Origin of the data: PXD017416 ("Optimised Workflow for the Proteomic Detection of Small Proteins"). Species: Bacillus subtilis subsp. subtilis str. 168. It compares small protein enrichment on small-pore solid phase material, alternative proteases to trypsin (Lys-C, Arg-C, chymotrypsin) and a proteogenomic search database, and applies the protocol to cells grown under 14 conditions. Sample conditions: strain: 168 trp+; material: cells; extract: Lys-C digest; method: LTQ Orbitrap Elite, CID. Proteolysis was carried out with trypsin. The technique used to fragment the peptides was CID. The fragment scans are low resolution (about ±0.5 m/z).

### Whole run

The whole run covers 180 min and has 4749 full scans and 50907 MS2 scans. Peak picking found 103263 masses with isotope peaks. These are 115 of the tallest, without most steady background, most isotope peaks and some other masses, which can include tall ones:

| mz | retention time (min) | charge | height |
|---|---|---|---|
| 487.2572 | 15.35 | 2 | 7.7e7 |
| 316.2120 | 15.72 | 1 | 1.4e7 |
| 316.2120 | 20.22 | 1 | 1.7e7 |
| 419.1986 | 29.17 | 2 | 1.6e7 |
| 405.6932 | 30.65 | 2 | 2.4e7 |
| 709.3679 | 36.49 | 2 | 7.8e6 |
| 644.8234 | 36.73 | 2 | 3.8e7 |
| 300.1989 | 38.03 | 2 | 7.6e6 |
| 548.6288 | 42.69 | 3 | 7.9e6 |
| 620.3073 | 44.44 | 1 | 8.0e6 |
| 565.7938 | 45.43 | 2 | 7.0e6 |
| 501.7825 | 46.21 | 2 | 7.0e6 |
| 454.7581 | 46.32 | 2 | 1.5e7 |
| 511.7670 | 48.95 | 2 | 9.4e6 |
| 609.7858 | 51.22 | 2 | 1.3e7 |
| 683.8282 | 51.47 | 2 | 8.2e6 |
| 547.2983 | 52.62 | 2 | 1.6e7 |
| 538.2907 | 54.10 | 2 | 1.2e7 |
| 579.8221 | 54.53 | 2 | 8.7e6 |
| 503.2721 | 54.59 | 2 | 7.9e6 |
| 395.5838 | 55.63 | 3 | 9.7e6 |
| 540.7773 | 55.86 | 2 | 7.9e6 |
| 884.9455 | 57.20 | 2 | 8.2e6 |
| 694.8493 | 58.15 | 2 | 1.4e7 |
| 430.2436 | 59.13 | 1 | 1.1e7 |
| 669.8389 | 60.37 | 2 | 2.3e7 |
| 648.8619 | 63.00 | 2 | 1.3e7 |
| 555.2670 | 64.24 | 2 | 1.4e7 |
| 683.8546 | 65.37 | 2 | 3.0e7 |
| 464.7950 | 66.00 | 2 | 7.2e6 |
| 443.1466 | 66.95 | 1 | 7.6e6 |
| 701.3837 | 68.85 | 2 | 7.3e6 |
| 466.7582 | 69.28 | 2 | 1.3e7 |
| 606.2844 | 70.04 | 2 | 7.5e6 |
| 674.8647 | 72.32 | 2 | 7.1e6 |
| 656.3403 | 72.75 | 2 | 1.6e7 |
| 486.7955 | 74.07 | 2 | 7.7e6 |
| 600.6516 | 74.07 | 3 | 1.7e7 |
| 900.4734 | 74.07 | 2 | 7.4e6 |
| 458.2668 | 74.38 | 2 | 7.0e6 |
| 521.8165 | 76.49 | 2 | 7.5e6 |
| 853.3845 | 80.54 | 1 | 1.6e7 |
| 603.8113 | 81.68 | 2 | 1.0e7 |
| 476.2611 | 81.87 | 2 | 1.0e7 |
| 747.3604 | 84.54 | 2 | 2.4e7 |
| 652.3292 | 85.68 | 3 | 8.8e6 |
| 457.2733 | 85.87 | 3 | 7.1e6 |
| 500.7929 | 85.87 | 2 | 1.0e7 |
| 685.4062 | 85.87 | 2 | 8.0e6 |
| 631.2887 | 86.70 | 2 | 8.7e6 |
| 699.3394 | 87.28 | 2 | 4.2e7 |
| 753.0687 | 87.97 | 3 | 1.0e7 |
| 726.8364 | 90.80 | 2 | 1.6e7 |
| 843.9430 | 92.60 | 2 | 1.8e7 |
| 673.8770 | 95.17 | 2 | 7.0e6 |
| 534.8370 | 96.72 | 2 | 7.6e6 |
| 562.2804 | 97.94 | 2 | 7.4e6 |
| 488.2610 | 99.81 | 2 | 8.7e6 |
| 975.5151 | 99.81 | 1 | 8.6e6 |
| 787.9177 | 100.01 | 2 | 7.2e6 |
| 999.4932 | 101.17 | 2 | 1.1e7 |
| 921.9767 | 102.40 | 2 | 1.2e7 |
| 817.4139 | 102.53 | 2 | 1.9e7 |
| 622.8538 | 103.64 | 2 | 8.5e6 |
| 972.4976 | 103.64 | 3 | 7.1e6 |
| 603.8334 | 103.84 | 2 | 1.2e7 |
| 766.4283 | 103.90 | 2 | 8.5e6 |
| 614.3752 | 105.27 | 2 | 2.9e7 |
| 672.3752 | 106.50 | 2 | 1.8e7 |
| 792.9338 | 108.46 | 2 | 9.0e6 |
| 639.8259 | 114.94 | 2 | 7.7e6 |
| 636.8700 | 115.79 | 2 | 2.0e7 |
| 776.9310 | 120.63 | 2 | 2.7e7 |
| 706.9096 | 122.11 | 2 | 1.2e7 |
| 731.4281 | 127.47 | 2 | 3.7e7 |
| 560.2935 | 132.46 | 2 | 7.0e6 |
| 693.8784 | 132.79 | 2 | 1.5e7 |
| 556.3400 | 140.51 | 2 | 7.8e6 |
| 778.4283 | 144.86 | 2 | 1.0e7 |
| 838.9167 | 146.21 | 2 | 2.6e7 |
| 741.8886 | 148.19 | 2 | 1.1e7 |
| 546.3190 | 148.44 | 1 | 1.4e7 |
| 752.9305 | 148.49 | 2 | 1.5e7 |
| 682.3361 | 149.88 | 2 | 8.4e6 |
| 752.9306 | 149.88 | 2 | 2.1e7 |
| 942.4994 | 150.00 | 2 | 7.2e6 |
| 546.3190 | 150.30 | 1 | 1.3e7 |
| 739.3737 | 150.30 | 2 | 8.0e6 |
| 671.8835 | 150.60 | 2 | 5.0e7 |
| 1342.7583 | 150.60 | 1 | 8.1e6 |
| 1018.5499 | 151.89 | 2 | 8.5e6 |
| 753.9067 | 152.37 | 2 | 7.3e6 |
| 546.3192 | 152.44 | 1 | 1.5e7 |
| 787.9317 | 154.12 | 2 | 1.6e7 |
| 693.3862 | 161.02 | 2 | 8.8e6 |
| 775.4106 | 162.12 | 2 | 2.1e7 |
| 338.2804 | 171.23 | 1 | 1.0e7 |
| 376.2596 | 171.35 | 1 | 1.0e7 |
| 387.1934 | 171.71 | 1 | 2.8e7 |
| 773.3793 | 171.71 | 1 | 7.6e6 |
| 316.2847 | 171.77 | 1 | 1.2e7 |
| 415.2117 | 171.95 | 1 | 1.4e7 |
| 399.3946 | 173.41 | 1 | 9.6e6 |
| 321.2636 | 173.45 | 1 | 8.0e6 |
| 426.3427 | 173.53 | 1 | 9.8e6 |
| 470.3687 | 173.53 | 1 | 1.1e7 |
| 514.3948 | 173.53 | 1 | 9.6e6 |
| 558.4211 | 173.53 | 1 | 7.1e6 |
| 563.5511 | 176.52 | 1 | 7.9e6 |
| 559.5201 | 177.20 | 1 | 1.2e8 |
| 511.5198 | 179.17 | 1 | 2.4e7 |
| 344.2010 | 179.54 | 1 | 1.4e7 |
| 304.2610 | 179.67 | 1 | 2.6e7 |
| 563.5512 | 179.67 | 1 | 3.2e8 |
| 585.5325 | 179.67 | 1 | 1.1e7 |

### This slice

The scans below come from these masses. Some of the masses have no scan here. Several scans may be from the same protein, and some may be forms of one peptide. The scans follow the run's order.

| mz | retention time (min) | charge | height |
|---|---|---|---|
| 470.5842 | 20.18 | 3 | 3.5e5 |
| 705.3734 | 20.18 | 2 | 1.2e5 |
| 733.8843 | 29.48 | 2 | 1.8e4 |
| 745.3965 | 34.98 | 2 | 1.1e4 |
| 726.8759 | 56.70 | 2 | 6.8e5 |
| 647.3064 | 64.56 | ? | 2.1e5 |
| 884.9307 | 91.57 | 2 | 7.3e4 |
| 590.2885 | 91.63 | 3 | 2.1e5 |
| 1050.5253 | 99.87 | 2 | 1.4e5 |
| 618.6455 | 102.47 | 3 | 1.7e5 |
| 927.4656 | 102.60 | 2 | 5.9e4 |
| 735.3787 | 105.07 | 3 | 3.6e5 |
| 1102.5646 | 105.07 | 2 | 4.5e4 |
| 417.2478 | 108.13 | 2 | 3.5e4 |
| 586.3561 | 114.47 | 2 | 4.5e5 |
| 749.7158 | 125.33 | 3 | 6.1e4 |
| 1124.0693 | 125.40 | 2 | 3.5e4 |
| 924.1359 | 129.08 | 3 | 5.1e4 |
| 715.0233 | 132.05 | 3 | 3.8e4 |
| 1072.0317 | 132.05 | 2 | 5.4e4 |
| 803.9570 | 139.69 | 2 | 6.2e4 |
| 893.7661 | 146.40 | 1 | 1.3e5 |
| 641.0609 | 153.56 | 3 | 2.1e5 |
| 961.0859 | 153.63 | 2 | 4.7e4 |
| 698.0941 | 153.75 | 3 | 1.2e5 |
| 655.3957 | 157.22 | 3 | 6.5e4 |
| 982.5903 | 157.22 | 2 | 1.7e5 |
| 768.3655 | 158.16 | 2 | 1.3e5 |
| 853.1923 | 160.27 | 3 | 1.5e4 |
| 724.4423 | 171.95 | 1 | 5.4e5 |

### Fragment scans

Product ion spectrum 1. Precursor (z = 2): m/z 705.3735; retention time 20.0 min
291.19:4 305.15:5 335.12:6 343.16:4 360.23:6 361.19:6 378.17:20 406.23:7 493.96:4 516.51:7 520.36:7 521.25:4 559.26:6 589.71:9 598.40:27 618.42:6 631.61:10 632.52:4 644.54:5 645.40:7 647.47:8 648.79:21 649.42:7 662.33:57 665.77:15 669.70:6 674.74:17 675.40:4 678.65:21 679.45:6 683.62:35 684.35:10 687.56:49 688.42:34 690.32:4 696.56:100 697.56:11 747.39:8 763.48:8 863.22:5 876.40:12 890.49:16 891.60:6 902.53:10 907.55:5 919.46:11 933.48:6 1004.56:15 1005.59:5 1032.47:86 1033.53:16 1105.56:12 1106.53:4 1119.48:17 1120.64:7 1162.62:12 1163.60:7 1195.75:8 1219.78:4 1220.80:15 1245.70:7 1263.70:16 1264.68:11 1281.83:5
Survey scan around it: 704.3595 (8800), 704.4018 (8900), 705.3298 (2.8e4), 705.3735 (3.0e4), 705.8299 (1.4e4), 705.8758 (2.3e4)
Matched peaks: y3 +GTK = 305.15 | y4 +T = 406.23 | y5 +N = 520.36 | y7 +NE = 763.48 | y8 +R = 919.46 | y9 +I = 1032.47 | y10 +Y = 1195.75 | y10++ = 598.40 | y11++ +T = 648.79 | b3 +LTY = 378.17 | b5 +IR = 647.47 | b7 +NE = 890.49 | b8 +N = 1004.56 | b9 +T = 1105.56 | b10 +G = 1162.62 | b11 +T = 1263.70 | y8-NH3 = 902.53 | b3-H2O = 360.23 | b3-NH3 = 361.19 | b11-H2O = 1245.70 | parent-H2O++ = 696.56 | b7 iso1 = 891.60 | b8 iso1 = 1005.59 | y9 iso1 = 1033.53 | b9 iso1 = 1106.53 | b10 iso1 = 1163.60 | b11 iso1 = 1264.68
Assignment: LTYIRNENTGTK
Match probability: 99%
Protein: Uracil phosphoribosyltransferase (upp, P39149)

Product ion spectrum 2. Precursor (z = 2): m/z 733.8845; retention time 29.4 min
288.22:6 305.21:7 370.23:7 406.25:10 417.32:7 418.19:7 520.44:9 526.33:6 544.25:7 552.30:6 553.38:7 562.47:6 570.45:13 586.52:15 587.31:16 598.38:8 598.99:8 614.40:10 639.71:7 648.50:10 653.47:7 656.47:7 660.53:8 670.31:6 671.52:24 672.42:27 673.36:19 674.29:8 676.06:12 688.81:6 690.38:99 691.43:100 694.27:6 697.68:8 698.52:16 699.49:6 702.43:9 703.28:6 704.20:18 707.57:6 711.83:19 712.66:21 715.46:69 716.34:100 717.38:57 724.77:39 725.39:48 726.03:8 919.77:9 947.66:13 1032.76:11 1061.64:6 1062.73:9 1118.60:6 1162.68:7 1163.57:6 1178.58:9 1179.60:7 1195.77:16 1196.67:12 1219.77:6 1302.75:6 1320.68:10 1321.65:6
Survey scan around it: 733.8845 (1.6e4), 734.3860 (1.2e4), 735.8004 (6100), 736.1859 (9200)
Compared with scan 1, the neutral mass is about 57.02 Da heavier. The peaks in common include that scan's y3, y4, y5, y8, y9, y10 and y10++. Shifted by that mass: that scan's b7 to 947.66, b8 to 1061.64, b9 to 1162.68, b10 to 1219.77, b11 to 1320.68.
Matched peaks: y3 +GTK = 305.21 | y4 +T = 406.25 | y5 +N = 520.44 | y8 +RNE = 919.77 | y9 +I = 1032.76 | y10 +Y = 1195.77 | y10++ = 598.38 | b7 = 947.66 | b8 +N = 1061.64 | b9 +T = 1162.68 | b10 +G = 1219.77 | b11 +T = 1320.68 | y3-NH3 = 288.22 | b3-H2O = 417.32 | b11-H2O = 1302.75 | parent-H2O++ = 724.77 | b9 iso1 = 1163.57 | y10 iso1 = 1196.67 | b11 iso1 = 1321.65
Assignment: [+57.0215]-LTYIRNENTGTK
Match probability: 80%
Protein: Uracil phosphoribosyltransferase (upp, P39149), if the peptide is right

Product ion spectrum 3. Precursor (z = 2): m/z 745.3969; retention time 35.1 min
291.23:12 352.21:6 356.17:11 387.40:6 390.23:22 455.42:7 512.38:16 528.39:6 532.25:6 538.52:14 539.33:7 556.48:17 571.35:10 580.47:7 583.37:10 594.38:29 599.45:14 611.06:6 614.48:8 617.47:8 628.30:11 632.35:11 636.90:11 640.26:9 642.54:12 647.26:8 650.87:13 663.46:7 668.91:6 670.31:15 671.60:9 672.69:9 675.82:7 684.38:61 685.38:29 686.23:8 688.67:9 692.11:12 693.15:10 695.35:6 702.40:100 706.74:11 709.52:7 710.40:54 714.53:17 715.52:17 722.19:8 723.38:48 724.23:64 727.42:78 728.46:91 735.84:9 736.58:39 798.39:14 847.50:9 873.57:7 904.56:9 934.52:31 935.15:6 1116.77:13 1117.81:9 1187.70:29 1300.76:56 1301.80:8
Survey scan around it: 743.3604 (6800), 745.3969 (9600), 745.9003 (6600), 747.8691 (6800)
Matched peaks: -
Assignment: not identified

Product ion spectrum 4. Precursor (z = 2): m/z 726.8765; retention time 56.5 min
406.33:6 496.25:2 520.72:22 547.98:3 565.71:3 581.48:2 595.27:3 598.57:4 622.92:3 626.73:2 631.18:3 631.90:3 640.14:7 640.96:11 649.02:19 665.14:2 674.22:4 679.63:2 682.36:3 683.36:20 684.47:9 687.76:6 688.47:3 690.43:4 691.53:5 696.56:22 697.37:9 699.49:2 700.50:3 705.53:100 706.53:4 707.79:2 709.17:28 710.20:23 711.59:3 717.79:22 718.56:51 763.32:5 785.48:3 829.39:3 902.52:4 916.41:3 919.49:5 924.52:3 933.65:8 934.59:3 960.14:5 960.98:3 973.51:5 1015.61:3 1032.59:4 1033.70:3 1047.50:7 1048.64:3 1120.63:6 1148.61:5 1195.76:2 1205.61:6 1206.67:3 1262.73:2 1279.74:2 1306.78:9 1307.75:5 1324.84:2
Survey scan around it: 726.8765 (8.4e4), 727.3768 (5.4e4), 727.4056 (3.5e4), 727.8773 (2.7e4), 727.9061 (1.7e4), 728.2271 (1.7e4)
Relative to scan 1, this peptide measures about 43.01 Da heavier. Shared peaks include scan 1's y4, y7, y8, y9, y10 and y11++. Moved by the same mass: that scan's b5 to 690.43, b7 to 933.65, b8 to 1047.50, b9 to 1148.61, b10 to 1205.61.
Matched peaks: y4 = 406.33 | y7 +NEN = 763.32 | y8 +R = 919.49 | y9 +I = 1032.59 | y10 +Y = 1195.76 | y11++ +T = 649.02 | b5 = 690.43 | b7 +NE = 933.65 | b8 +N = 1047.50 | b9 +T = 1148.61 | b10 +G = 1205.61 | b11 +T = 1306.78 | y8-NH3 = 902.52 | y9-NH3 = 1015.61 | y11-NH3 = 1279.74 | b7-NH3 = 916.41 | a9 = 1120.63 | parent-H2O++ = 717.79 | b7 iso1 = 934.59 | y9 iso1 = 1033.70 | b8 iso1 = 1048.64 | b10 iso1 = 1206.67 | b11 iso1 = 1307.75
Assignment: [+43.0058]-LTYIRNENTGTK
Match probability: 85%
Protein: Uracil phosphoribosyltransferase (upp, P39149)

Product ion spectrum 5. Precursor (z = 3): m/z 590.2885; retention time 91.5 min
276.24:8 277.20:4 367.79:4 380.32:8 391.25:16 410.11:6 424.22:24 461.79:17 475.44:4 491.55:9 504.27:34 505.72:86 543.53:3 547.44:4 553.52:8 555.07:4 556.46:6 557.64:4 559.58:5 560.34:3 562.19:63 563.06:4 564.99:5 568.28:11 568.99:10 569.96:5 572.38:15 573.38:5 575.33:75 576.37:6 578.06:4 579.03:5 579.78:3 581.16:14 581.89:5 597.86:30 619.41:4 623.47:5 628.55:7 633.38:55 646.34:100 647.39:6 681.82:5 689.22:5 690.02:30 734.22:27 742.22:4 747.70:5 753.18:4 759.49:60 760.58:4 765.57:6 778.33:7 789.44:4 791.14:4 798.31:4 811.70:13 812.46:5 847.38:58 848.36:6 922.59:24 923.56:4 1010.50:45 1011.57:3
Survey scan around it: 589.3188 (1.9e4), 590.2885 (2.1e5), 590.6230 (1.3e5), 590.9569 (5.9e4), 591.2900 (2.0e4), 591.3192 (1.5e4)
Matched peaks: y2 +EK = 276.24 | y3 +D = 391.25 | y4 +L = 504.27 | y5 +A = 575.33 | y6 +A = 646.34 | y7 +I = 759.49 | y7++ = 380.32 | y8 +Y = 922.59 | y8++ = 461.79 | b5 = 619.41 | b6 +D = 734.22 | b7 +I = 847.38 | b7++ = 424.22 | b8 +Y = 1010.50 | b8++ = 505.72 | b9++ +I = 562.19 | b10++ +A = 597.86 | b11++ +A = 633.38 | b12++ +L = 690.02 | b14++ +DE = 811.70 | y5 iso1 = 576.37 | y6 iso1 = 647.39 | y7 iso1 = 760.58 | b7 iso1 = 848.36 | y8 iso1 = 923.56 | b8 iso1 = 1011.57
Assignment: [+43.0058]-HHSDVDIYIAALDEK
Match probability: 80%
Protein: Uracil phosphoribosyltransferase (upp, P39149), if the peptide is right

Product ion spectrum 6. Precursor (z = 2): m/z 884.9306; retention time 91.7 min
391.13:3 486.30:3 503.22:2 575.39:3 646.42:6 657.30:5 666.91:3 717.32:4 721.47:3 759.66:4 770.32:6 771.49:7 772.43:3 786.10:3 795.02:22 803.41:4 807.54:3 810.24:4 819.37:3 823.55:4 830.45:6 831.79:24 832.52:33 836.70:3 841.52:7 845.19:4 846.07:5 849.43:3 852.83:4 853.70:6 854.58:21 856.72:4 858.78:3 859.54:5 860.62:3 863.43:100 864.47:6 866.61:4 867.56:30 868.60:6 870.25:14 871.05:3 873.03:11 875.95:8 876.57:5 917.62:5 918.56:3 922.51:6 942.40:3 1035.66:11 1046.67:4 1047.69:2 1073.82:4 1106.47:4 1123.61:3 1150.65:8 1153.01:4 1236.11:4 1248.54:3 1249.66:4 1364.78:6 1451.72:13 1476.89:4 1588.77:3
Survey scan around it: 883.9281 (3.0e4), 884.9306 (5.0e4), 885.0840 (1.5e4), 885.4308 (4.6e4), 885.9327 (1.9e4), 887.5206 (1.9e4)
Matched peaks: y3 +DEK = 391.13 | y5 +AL = 575.39 | y6 +A = 646.42 | y8 +YI = 922.51 | y9 +I = 1035.66 | y10 +D = 1150.65 | y11 +V = 1249.66 | y12 +D = 1364.78 | y13 +S = 1451.72 | y14 +H = 1588.77 | y14++ = 795.02 | b9 = 1123.61 | y4-H2O = 486.30 | parent-H2O++ = 875.95
Assignment: [+43.0058]-HHSDVDIYIAALDEK
Match probability: 90%
Protein: Uracil phosphoribosyltransferase (upp, P39149)

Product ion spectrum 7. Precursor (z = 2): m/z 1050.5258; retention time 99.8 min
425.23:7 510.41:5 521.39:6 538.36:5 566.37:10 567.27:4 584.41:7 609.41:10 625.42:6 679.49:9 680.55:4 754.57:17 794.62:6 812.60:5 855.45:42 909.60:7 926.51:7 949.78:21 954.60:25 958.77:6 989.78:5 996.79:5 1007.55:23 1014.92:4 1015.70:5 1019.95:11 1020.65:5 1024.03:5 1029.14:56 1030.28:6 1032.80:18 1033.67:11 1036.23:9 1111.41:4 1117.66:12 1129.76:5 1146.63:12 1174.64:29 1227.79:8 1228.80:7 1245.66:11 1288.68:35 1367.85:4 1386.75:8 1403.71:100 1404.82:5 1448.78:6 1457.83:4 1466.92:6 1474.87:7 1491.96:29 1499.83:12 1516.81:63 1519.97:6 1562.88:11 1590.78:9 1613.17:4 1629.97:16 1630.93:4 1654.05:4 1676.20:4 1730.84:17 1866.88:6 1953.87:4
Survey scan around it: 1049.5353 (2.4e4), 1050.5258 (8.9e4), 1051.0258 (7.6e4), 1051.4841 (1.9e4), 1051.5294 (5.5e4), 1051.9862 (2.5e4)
Matched peaks: y4 = 510.41 | y5 +D = 625.42 | y6 +E = 754.57 | y7 +T = 855.45 | y8 +V = 954.60 | y9 +Y = 1117.66 | y10 +G = 1174.64 | y11 +N = 1288.68 | y12 +D = 1403.71 | y13 +I = 1516.81 | y14 +L = 1629.97 | y15 +T = 1730.84 | y17++ +GQ = 958.77 | b6 = 584.41 | b8 +ID = 812.60 | b9 +N = 926.51 | b11 +GY = 1146.63 | b12 +V = 1245.66 | b15 +TED = 1590.78 | b17 +YI = 1866.88 | b18 +S = 1953.87 | y12-NH3 = 1386.75 | y13-NH3 = 1499.83 | y17-H2O++ = 949.78 | b6-H2O = 566.37 | b7-H2O = 679.49 | b8-H2O = 794.62 | b9-NH3 = 909.60 | b11-NH3 = 1129.76 | b12-H2O = 1227.79 | b14-H2O = 1457.83 | a15 = 1562.88 | y12 iso1 = 1404.82 | y14 iso1 = 1630.93
Assignment: LAGQTLIDNGYVTEDYISK
Match probability: 99%
Protein: Mannitol-specific phosphotransferase enzyme IIA component (mtlF, C0H3V2)

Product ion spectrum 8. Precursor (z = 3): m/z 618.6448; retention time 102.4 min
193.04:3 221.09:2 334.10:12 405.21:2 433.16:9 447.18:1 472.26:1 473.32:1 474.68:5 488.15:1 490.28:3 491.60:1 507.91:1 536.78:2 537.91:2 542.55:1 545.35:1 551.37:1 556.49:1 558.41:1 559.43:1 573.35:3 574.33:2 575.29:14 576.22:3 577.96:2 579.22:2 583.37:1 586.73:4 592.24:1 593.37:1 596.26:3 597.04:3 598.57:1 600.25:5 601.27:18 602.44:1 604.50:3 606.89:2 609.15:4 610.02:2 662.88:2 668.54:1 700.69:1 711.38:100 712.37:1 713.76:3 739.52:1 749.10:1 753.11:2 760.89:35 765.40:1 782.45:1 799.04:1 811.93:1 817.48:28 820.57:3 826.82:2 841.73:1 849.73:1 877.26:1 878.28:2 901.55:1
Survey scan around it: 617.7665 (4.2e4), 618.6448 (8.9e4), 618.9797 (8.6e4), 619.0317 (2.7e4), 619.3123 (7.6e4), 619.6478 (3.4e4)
Matched peaks: y11++ = 577.96 | y14++ +PGL = 711.38 | y14+++ = 474.68 | y15++ +V = 760.89 | y16++ +I = 817.48 | b3 +GYI = 334.10 | b4 +V = 433.16 | a2 = 193.04 | a4 = 405.21
Assignment: GYIVPGLGDAGDRMFGTK
Match probability: 90%
Protein: Uracil phosphoribosyltransferase (upp, P39149)

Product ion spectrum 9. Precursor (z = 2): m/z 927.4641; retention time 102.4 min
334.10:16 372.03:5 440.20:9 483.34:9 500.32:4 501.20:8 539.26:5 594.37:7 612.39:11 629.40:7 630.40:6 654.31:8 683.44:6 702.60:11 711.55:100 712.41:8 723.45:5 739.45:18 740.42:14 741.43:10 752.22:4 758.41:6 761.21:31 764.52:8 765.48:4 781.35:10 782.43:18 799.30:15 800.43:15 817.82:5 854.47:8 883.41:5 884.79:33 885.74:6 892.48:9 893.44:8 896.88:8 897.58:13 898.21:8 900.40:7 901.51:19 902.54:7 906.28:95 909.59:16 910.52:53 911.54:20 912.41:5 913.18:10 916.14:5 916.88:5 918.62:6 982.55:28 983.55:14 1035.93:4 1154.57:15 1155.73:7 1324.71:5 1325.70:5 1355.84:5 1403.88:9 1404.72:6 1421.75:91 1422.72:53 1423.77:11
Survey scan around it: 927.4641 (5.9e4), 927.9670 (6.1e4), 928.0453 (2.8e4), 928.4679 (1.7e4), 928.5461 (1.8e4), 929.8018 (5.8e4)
Same neutral mass as scan 8, in a different charge state and at about the same time. Recurring here: scan 8's b3, y14++ and y15++.
Matched peaks: y7 = 854.47 | y8 +G = 911.54 | y9 +A = 982.55 | y11 +GD = 1154.57 | y13 +GL = 1324.71 | y14 +P = 1421.75 | y14++ = 711.55 | y15++ +V = 761.21 | b3 +GYI = 334.10 | b7-NH3 = 683.44 | y6 or b8-H2O = 739.45 | parent-H2O++ = 918.62 | y8 iso1 = 912.41 | y9 iso1 = 983.55 | y11 iso1 = 1155.73 | y13 iso1 = 1325.70 | y14 iso1 = 1422.72
Assignment: GYIVPGLGDAGDRMFGTK
Match probability: 99%
Protein: Uracil phosphoribosyltransferase (upp, P39149)

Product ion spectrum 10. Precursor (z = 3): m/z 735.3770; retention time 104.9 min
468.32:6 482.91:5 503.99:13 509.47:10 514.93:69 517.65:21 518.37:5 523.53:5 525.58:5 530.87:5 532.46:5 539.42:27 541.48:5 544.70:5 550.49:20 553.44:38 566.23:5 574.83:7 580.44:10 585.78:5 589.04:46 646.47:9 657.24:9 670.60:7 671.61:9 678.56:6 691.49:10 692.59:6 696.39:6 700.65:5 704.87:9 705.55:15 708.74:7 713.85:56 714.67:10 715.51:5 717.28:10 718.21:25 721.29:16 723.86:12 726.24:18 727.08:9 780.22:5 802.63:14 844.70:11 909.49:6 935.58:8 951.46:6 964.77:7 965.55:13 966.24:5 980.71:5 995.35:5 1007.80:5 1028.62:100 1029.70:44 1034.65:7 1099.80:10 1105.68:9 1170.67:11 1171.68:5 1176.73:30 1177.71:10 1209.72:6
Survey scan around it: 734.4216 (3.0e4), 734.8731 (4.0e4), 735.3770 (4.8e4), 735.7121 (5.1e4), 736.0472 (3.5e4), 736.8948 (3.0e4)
Matched peaks: y5 = 646.47 | y7 +GV = 802.63 | y9 +PE = 1028.62 | y9++ = 514.93 | y10 +A = 1099.80 | y10++ = 550.49 | y11 +A = 1170.67 | b7 = 935.58 | b8 +V = 1034.65 | b9 +A = 1105.68 | b9++ = 553.44 | b10 +A = 1176.73 | b10++ = 589.04 | b14++ = 780.22 | b15++ +E = 844.70 | b17++ +EL = 965.55 | y11 iso1 = 1171.68 | b10 iso1 = 1177.71
Assignment: NIRFMC[+57.0215]LVAAPEGVEELQK
Match probability: 99%
Protein: Uracil phosphoribosyltransferase (upp, P39149)

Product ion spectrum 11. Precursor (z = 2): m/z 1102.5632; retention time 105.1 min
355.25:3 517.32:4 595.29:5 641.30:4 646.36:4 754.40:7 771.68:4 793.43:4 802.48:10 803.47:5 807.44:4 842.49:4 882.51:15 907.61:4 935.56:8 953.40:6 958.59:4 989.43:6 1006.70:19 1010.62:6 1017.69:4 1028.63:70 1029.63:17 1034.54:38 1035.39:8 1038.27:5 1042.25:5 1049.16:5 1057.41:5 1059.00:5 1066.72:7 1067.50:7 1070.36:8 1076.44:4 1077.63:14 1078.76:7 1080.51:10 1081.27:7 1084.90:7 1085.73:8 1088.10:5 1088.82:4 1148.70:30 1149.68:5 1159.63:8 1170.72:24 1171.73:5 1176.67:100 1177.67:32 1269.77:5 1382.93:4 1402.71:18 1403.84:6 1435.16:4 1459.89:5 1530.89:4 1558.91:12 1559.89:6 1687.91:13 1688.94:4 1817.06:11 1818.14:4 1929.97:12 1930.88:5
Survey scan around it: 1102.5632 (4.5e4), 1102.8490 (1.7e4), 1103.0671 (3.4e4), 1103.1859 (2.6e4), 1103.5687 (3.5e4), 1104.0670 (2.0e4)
The same neutral mass as scan 10, at another charge and at about the same time. Recurring here: scan 10's b7, b8, b10, y5, y7, y9 and y11.
Matched peaks: y4 = 517.32 | y5 +E = 646.36 | y7 +GV = 802.48 | y9 +PE = 1028.63 | y11 +AA = 1170.72 | y12 +V = 1269.77 | y13 +L = 1382.93 | b7 = 935.56 | b8 +V = 1034.54 | b10 +AA = 1176.67 | b12 +PE = 1402.71 | b13 +G = 1459.89 | b14 +V = 1558.91 | b15 +E = 1687.91 | b16 +E = 1817.06 | b17 +L = 1929.97 | y9-H2O = 1010.62 | b8-NH3 = 1017.69 | b10-NH3 = 1159.63 | a7 = 907.61 | a8 = 1006.70 | a9 = 1077.63 | a10 = 1148.70 | a14 = 1530.89 | y7 iso1 = 803.47 | y9 iso1 = 1029.63 | b8 iso1 = 1035.39 | y11 iso1 = 1171.73 | b10 iso1 = 1177.67 | b12 iso1 = 1403.84 | b14 iso1 = 1559.89 | b15 iso1 = 1688.94 | b16 iso1 = 1818.14 | b17 iso1 = 1930.88
Assignment: NIRFMC[+57.0215]LVAAPEGVEELQK
Match probability: 99%
Protein: Uracil phosphoribosyltransferase (upp, P39149)

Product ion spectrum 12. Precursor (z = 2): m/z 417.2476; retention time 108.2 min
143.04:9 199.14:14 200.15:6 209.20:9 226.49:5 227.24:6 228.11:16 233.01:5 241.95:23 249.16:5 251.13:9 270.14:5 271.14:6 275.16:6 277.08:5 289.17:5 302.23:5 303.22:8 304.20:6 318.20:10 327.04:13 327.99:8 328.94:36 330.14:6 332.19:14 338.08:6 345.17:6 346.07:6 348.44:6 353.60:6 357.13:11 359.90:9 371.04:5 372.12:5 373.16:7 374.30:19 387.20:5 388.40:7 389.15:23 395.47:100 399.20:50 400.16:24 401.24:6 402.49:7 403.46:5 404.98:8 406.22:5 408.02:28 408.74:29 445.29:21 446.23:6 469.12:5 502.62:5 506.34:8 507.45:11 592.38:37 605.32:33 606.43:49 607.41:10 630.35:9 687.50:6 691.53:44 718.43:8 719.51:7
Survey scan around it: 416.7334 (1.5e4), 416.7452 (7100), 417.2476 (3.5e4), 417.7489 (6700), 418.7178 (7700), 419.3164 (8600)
Matched peaks: y3 +AGK = 275.16 | y5 +GI = 445.29 | y6 +F = 592.38 | y7 +V = 691.53 | b1 +[+43.0058]-V = 143.04 | b3 +VF = 389.15 | b4 +G = 446.23 | b6 +IA = 630.35 | b7 +G = 687.50
Assignment: [+43.0058]-VVFGIAGK
Match probability: 85%
Protein: Mannitol-specific phosphotransferase enzyme IIA component (mtlF, C0H3V2)

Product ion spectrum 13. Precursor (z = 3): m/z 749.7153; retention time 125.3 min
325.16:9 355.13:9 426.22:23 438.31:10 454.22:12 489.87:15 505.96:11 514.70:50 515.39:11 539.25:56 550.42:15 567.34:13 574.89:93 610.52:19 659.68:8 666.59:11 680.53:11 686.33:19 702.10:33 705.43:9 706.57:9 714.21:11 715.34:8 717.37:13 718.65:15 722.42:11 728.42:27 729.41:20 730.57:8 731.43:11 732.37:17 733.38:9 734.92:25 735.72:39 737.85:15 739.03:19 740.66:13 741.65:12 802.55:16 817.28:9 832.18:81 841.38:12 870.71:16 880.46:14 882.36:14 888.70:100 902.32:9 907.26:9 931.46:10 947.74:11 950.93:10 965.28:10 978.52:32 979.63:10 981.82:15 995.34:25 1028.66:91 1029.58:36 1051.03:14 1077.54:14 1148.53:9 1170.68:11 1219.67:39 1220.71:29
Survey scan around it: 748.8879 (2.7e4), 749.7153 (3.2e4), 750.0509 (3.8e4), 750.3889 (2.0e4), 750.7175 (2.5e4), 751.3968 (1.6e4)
Matched peaks: y7 = 802.55 | y8 +E = 931.46 | y9 +P = 1028.66 | y9++ = 514.70 | y10++ +A = 550.42 | y11 +A = 1170.68 | b5 = 705.43 | b7 +C[+57.0215]L = 978.52 | b7++ = 489.87 | b8 +V = 1077.54 | b8++ = 539.25 | b9 +A = 1148.53 | b9++ = 574.89 | b10 +A = 1219.67 | b10++ = 610.52 | b18++ = 1051.03 | y6-NH3 = 728.42 | b7 iso1 = 979.63 | y9 iso1 = 1029.58 | b10 iso1 = 1220.71
Assignment: [+43.0058]-NIRFMC[+57.0215]LVAAPEGVEELQK
Match probability: 35%
Protein: Uracil phosphoribosyltransferase (upp, P39149), if the peptide is right

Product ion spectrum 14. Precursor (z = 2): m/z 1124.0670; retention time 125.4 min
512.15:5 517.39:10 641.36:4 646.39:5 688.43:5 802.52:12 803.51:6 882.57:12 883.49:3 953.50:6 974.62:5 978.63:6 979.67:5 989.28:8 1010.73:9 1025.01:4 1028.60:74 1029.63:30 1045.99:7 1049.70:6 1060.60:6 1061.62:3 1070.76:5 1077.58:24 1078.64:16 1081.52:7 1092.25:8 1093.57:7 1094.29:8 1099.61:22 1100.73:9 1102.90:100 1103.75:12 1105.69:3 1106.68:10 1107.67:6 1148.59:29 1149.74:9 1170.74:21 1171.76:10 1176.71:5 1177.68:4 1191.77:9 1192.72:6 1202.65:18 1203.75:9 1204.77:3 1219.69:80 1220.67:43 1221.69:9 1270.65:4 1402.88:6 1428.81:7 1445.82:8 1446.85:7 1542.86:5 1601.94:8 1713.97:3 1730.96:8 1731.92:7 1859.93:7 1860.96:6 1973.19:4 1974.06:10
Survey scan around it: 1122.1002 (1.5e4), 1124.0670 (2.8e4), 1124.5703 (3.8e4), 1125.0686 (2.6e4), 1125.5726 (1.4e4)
Against scan 11, the neutral mass is about 43.01 Da heavier. Recurring here: scan 11's y4, y5, y7, y9 and y11. Moved by the same mass: that scan's b7 to 978.63, b8 to 1077.58, b10 to 1219.69, b12 to 1445.82, b14 to 1601.94.
Matched peaks: y4 = 517.39 | y5 +E = 646.39 | y7 +GV = 802.52 | y9 +PE = 1028.60 | y10 +A = 1099.61 | y11 +A = 1170.74 | y14 +C[+57.0215]LV = 1542.86 | y17++ +RFM = 989.28 | b7 = 978.63 | b8 +V = 1077.58 | b9 +A = 1148.59 | b10 +A = 1219.69 | b12 +PE = 1445.82 | b14 +GV = 1601.94 | b15 +E = 1730.96 | b16 +E = 1859.93 | b5-NH3 = 688.43 | b8-NH3 = 1060.60 | b10-NH3 = 1202.65 | b12-NH3 = 1428.81 | b15-NH3 = 1713.97 | a8 = 1049.70 | a10 = 1191.77 | y7 iso1 = 803.51 | b7 iso1 = 979.67 | y9 iso1 = 1029.63 | b8-NH3 iso1 = 1061.62 | b8 iso1 = 1078.64 | y10 iso1 = 1100.73 | b9 iso1 = 1149.74 | y11 iso1 = 1171.76 | b10-NH3 iso1 = 1203.75 | b10 iso1 = 1220.67 | b12 iso1 = 1446.85 | b15 iso1 = 1731.92 | b16 iso1 = 1860.96
Assignment: [+43.0058]-NIRFMC[+57.0215]LVAAPEGVEELQK
Match probability: 80%
Protein: Uracil phosphoribosyltransferase (upp, P39149), if the peptide is right

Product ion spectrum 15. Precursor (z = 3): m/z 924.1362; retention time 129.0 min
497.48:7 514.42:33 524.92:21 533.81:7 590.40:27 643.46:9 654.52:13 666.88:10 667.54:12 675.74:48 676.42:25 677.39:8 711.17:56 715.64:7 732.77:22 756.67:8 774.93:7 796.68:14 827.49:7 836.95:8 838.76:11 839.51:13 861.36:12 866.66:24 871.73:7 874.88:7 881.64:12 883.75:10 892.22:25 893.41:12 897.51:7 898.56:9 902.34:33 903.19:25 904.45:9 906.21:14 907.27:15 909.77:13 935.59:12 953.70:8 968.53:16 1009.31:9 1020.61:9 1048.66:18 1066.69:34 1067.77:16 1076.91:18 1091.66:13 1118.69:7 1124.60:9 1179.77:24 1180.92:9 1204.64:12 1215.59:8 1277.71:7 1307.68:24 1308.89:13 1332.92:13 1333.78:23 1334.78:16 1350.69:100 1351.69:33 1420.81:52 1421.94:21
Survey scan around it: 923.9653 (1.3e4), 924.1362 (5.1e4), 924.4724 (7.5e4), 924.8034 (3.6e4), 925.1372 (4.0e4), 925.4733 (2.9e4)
Matched peaks: -
Assignment: not identified

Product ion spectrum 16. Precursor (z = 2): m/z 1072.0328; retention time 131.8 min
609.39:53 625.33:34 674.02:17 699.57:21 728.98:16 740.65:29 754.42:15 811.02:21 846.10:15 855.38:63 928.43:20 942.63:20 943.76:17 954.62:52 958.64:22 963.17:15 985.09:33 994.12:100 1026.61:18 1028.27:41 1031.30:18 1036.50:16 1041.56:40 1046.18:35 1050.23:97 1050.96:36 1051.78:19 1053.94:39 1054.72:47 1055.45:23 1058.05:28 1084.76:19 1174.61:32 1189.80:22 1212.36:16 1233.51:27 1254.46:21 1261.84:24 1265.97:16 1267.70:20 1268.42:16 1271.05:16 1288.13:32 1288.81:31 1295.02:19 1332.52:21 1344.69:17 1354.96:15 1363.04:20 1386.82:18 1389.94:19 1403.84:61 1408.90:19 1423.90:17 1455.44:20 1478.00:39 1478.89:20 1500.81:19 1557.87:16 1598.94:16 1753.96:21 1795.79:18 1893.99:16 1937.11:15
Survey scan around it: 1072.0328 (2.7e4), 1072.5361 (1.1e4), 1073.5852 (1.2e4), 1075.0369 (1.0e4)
Compared with scan 7, the neutral mass is about 43.01 Da heavier. The peaks in common include that scan's y5, y6, y8, y10, y12 and y17++. Shifted by that mass: scan 7's b11 to 1189.80.
Matched peaks: y5 = 625.33 | y6 +E = 754.42 | y8 +VT = 954.62 | y10 +GY = 1174.61 | y12 +DN = 1403.84 | y17++ = 958.64 | y18++ +A = 994.12 | b7 = 740.65 | b10 +DNG = 1026.61 | b11 +Y = 1189.80 | b13 +VT = 1389.94 | y12-NH3 = 1386.82 | b6-H2O = 609.39 | b14-H2O = 1500.81 | y7 or b8 = 855.38 | y11 or b12 = 1288.81
Assignment: [+43.0058]-LAGQTLIDNGYVTEDYISK
Match probability: 85%
Protein: Mannitol-specific phosphotransferase enzyme IIA component (mtlF, C0H3V2)

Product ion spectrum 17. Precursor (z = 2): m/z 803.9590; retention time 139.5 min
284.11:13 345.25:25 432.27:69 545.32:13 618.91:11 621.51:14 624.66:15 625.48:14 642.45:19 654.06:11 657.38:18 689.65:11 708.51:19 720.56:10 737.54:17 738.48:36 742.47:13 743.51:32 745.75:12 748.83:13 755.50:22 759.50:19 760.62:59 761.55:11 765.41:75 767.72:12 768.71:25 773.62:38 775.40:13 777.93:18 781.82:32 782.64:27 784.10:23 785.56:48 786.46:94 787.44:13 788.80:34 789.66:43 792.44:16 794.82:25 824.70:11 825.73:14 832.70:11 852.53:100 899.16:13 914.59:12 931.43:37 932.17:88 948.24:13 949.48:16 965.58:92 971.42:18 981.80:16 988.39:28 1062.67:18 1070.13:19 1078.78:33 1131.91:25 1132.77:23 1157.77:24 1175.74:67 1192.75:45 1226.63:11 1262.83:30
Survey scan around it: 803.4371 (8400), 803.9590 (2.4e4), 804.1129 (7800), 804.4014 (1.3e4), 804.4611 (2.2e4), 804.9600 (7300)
Matched peaks: y3 +PTK = 345.25 | y4 +S = 432.27 | y5 +I = 545.32 | y6 +Y = 708.51 | y7 +G = 765.41 | y8 +S = 852.53 | y9 +I = 965.58 | y10 +L = 1078.78 | y11 +N = 1192.75 | y14++ +TLL = 760.62 | b6 = 642.45 | b7 +I = 755.50 | b10 +SGY = 1062.67 | b11 +I = 1175.74 | b12 +S = 1262.83 | b7-H2O = 737.54 | b7-NH3 = 738.48 | b11-H2O = 1157.77
Assignment: STLLNLISGYISPTK
Match probability: 99%
Protein: ABC transporter ATP-binding protein YtrE (ytrE, O34392)

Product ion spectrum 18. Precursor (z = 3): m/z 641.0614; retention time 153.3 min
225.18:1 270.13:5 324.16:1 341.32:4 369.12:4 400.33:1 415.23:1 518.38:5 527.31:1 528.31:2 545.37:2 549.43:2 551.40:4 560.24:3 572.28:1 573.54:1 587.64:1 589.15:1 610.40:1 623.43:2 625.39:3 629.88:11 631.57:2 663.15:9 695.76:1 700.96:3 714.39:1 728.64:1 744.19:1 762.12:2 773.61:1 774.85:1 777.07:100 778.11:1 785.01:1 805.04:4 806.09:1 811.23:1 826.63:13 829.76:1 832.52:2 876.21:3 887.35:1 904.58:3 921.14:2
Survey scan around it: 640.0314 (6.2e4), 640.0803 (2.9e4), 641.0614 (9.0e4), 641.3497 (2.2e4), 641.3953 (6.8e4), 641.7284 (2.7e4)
Matched peaks: y15++ = 777.07 | y15+++ = 518.38 | y16++ +V = 826.63 | y17++ +V = 876.21 | y18++ +G = 904.58 | b3 +LGV = 270.13 | b4 +V = 369.12 | y13-H2O++ = 663.15 | a4 = 341.32
Assignment: LGVVPILRAGLGMVDGILK
Match probability: 99%
Protein: Uracil phosphoribosyltransferase (upp, P39149)

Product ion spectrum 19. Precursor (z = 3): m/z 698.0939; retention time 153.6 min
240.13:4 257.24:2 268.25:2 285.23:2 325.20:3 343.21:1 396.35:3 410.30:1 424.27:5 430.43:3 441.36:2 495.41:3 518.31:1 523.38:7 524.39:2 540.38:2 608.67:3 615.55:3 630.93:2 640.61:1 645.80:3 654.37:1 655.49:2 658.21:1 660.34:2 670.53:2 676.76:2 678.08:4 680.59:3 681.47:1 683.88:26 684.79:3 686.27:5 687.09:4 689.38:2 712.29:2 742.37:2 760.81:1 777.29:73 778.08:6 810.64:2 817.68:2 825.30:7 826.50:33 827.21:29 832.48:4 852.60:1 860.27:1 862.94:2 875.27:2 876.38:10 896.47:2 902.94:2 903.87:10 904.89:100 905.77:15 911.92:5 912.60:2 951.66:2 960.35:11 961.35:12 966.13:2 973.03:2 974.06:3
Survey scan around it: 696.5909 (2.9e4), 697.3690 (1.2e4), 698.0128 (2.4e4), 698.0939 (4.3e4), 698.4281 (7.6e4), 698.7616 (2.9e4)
Compared with scan 18, this peptide measures about 171.10 Da heavier. Recurring here: scan 18's y15++, y16++, y17++ and y18++. Shifted by that mass: that scan's b4 to 540.38 (b5 here).
Matched peaks: y4 = 430.43 | y8 = 832.48 | y12++ = 615.55 | y15++ +PIL = 777.29 | y16++ +V = 826.50 | y17++ +V = 876.38 | y18++ +G = 904.89 | y19++ +L = 961.35 | b5 = 540.38 | b2-NH3 = 268.25 | b3-NH3 = 325.20 | b4-NH3 = 424.27 | b5-NH3 = 523.38 | a2 = 257.24 | b5-NH3 iso1 = 524.39
Assignment: [+43.0058]-KLGVVPILRAGLGMVDGILK
Match probability: 70%
Competing matches: K[+43.0058]LGVVPILRAGLGMVDGILK (20%)
Same sequence; the site is what is uncertain.
Protein: Uracil phosphoribosyltransferase (upp, P39149)

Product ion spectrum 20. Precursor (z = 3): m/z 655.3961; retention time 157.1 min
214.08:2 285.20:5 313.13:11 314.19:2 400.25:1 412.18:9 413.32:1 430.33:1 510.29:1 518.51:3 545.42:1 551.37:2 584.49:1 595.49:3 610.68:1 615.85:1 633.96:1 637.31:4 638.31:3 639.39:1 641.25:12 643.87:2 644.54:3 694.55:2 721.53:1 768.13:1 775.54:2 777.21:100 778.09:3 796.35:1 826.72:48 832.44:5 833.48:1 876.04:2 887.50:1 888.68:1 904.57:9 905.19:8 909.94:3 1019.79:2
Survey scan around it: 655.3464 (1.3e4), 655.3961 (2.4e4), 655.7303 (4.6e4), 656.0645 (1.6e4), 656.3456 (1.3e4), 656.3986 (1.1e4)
Against scan 18, this peptide measures about 43.00 Da heavier. Shared peaks include that scan's y15++, y15+++, y16++ and y18++. Moved by the same mass: scan 18's b3 to 313.13, b4 to 412.18.
Matched peaks: y6 = 644.54 | y7 +M = 775.54 | y8 +G = 832.44 | y15++ = 777.21 | y15+++ = 518.51 | y16++ +V = 826.72 | y16+++ = 551.37 | y18++ +GV = 904.57 | b2 +[+43.0058]-LG = 214.08 | b3 +V = 313.13 | b4 +V = 412.18 | b12++ = 595.49 | b18++ = 909.94 | a3 = 285.20 | b4 iso1 = 413.32 | y8 iso1 = 833.48
Assignment: [+43.0058]-LGVVPILRAGLGMVDGILK
Match probability: 85%
Protein: Uracil phosphoribosyltransferase (upp, P39149)

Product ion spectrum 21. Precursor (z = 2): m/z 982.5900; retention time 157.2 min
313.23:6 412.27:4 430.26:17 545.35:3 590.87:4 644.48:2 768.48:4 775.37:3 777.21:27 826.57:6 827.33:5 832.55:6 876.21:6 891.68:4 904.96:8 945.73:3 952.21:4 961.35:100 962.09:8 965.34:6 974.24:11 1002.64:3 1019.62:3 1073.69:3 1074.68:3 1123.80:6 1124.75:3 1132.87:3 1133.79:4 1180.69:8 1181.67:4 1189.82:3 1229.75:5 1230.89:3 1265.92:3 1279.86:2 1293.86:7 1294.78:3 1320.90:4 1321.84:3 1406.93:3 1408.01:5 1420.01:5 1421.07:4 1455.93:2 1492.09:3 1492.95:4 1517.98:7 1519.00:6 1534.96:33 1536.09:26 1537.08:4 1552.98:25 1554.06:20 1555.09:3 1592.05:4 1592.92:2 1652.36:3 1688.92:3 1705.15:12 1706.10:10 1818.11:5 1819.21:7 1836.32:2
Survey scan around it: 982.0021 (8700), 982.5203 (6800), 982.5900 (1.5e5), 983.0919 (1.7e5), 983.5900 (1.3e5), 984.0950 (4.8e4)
The same neutral mass as scan 20, at another charge and at about the same time. Recurring here: that scan's b3, b4, y6, y7, y8, y15++, y16++ and y18++.
Matched peaks: y4 = 430.26 | y5 +D = 545.35 | y6 +V = 644.48 | y7 +M = 775.37 | y8 +G = 832.55 | y11 +AGL = 1073.69 | y12 +R = 1229.75 | y14 +IL = 1455.93 | y15 +P = 1552.98 | y15++ = 777.21 | y16++ +V = 826.57 | y17++ +V = 876.21 | y18++ +G = 904.96 | b3 +[+43.0058]-LGV = 313.23 | b4 +V = 412.27 | b8 = 891.68 | b10 +AG = 1019.62 | b11 +L = 1132.87 | b12 +G = 1189.82 | b13 +M = 1320.90 | b14 +V = 1420.01 | b15 +D = 1534.96 | b16 +G = 1592.05 | b17 +I = 1705.15 | b18 +L = 1818.11 | b15-NH3 = 1517.98 | y11 iso1 = 1074.68 | y12 iso1 = 1230.89 | b13 iso1 = 1321.84 | b14 iso1 = 1421.07 | b15-NH3 iso1 = 1519.00 | b15 iso1 = 1536.09 | y15 iso1 = 1554.06 | b16 iso1 = 1592.92 | b17 iso1 = 1706.10
Assignment: [+43.0058]-LGVVPILRAGLGMVDGILK
Match probability: 85%
Protein: Uracil phosphoribosyltransferase (upp, P39149)

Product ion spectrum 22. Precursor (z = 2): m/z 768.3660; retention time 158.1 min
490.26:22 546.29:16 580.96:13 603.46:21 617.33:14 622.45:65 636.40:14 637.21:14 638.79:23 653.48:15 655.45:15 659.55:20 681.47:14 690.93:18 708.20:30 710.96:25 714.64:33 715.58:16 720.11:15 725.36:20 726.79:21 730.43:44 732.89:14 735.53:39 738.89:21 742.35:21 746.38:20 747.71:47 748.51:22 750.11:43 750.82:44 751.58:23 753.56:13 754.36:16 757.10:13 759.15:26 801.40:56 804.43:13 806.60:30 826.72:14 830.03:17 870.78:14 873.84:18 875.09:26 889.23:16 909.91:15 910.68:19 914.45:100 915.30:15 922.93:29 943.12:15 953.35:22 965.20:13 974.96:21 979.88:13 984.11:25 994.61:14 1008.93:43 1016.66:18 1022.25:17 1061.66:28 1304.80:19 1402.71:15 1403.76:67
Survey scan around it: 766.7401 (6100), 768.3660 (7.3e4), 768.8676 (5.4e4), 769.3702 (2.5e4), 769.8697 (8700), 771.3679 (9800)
Matched peaks: y5 = 622.45 | y6 +I = 735.53 | y7 +A = 806.60 | b5 = 617.33 | b6 +I = 730.43 | b7 +A = 801.40 | b8 +I = 914.45 | b9 +F = 1061.66 | b11 +NE = 1304.80 | b12 +V = 1403.76 | b8 iso1 = 915.30
Assignment: [+43.0058]-SEEDLIAIFNEVN
Match probability: 85%
Protein: Mannitol-specific phosphotransferase enzyme IIA component (mtlF, C0H3V2)

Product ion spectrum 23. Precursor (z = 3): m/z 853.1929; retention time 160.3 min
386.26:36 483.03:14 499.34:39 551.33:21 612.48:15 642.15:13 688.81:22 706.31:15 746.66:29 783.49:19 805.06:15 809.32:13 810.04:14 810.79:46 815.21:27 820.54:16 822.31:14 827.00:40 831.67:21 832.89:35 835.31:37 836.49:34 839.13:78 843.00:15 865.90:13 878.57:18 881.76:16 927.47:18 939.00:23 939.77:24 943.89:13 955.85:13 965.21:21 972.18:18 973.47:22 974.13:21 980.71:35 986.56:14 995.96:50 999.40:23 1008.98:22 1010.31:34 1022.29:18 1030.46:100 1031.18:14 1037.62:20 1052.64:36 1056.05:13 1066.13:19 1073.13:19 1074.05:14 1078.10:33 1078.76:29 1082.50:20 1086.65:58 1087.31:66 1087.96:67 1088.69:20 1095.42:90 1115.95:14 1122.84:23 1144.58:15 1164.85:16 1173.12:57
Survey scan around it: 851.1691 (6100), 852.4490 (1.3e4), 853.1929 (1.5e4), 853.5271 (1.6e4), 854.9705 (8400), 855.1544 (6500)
Matched peaks: y4 = 386.26 | y5 +I = 499.34 | y6 +L = 612.48 | y7 +K[+43.0058] = 783.49 | y13++ = 706.31 | y21++ = 1095.42 | y22++ +V = 1144.58 | b14++ = 688.81 | b15++ +D = 746.66 | b17++ +GI = 831.67 | b19++ +LK[+43.0058] = 973.47 | b20++ +L = 1030.46 | b21++ +I = 1086.65 | y8-H2O = 878.57
Assignment: LGVVPILRAGLGMVDGILK[+43.0058]LIPAAK
Match probability: 40%
Protein: Uracil phosphoribosyltransferase (upp, P39149), if the peptide is right

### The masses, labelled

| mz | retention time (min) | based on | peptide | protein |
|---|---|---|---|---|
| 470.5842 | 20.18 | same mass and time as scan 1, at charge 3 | LTYIRNENTGTK | upp |
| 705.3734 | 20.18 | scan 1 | LTYIRNENTGTK | upp |
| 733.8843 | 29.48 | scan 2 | [+57.0215]-LTYIRNENTGTK (uncertain) | upp, if the peptide is right |
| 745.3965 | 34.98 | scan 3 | unknown | - |
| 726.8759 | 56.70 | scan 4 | [+43.0058]-LTYIRNENTGTK | upp |
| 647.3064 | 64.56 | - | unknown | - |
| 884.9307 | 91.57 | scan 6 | [+43.0058]-HHSDVDIYIAALDEK | upp |
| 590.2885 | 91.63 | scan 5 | [+43.0058]-HHSDVDIYIAALDEK (uncertain) | upp, if the peptide is right |
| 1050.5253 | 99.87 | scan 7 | LAGQTLIDNGYVTEDYISK | mtlF |
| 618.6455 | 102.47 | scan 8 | GYIVPGLGDAGDRMFGTK | upp |
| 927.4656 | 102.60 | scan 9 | GYIVPGLGDAGDRMFGTK | upp |
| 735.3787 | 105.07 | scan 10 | NIRFMC[+57.0215]LVAAPEGVEELQK | upp |
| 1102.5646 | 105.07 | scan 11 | NIRFMC[+57.0215]LVAAPEGVEELQK | upp |
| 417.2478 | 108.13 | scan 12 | [+43.0058]-VVFGIAGK | mtlF |
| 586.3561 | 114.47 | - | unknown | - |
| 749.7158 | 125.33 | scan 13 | [+43.0058]-NIRFMC[+57.0215]LVAAPEGVEELQK (only a guess) | upp, if the peptide is right |
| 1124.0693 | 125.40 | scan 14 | [+43.0058]-NIRFMC[+57.0215]LVAAPEGVEELQK (uncertain) | upp, if the peptide is right |
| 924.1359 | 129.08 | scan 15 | unknown | - |
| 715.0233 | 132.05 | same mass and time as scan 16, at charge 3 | [+43.0058]-LAGQTLIDNGYVTEDYISK | mtlF |
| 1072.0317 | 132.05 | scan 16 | [+43.0058]-LAGQTLIDNGYVTEDYISK | mtlF |
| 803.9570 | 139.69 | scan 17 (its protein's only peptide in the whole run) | STLLNLISGYISPTK | ytrE (rests on one peptide) |
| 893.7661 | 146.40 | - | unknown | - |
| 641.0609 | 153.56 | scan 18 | LGVVPILRAGLGMVDGILK | upp |
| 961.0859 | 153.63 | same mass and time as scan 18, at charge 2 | LGVVPILRAGLGMVDGILK | upp |
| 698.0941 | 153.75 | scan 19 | [+43.0058]-KLGVVPILRAGLGMVDGILK (site uncertain) | upp |
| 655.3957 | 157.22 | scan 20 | [+43.0058]-LGVVPILRAGLGMVDGILK | upp |
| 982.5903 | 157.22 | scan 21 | [+43.0058]-LGVVPILRAGLGMVDGILK | upp |
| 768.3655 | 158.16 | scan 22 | [+43.0058]-SEEDLIAIFNEVN | mtlF |
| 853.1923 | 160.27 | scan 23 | LGVVPILRAGLGMVDGILK[+43.0058]LIPAAK (only a guess) | upp, if the peptide is right |
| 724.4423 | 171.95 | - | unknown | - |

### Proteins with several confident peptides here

- Scans 1, 4, 6, 8, 9, 10, 11, 18, 19, 20 and 21: 6 peptides of Uracil phosphoribosyltransferase (upp, P39149). These scans cover residues 16-27, 71-90, 154-187 and 192-209 of its 209 residues. Scans 2, 5, 13, 14 and 23 may belong here too.
- Scans 7, 12, 16 and 22: 3 peptides of Mannitol-specific phosphotransferase enzyme IIA component (mtlF, C0H3V2). These scans cover residues 24-42, 95-102 and 131-143 of its 143 residues.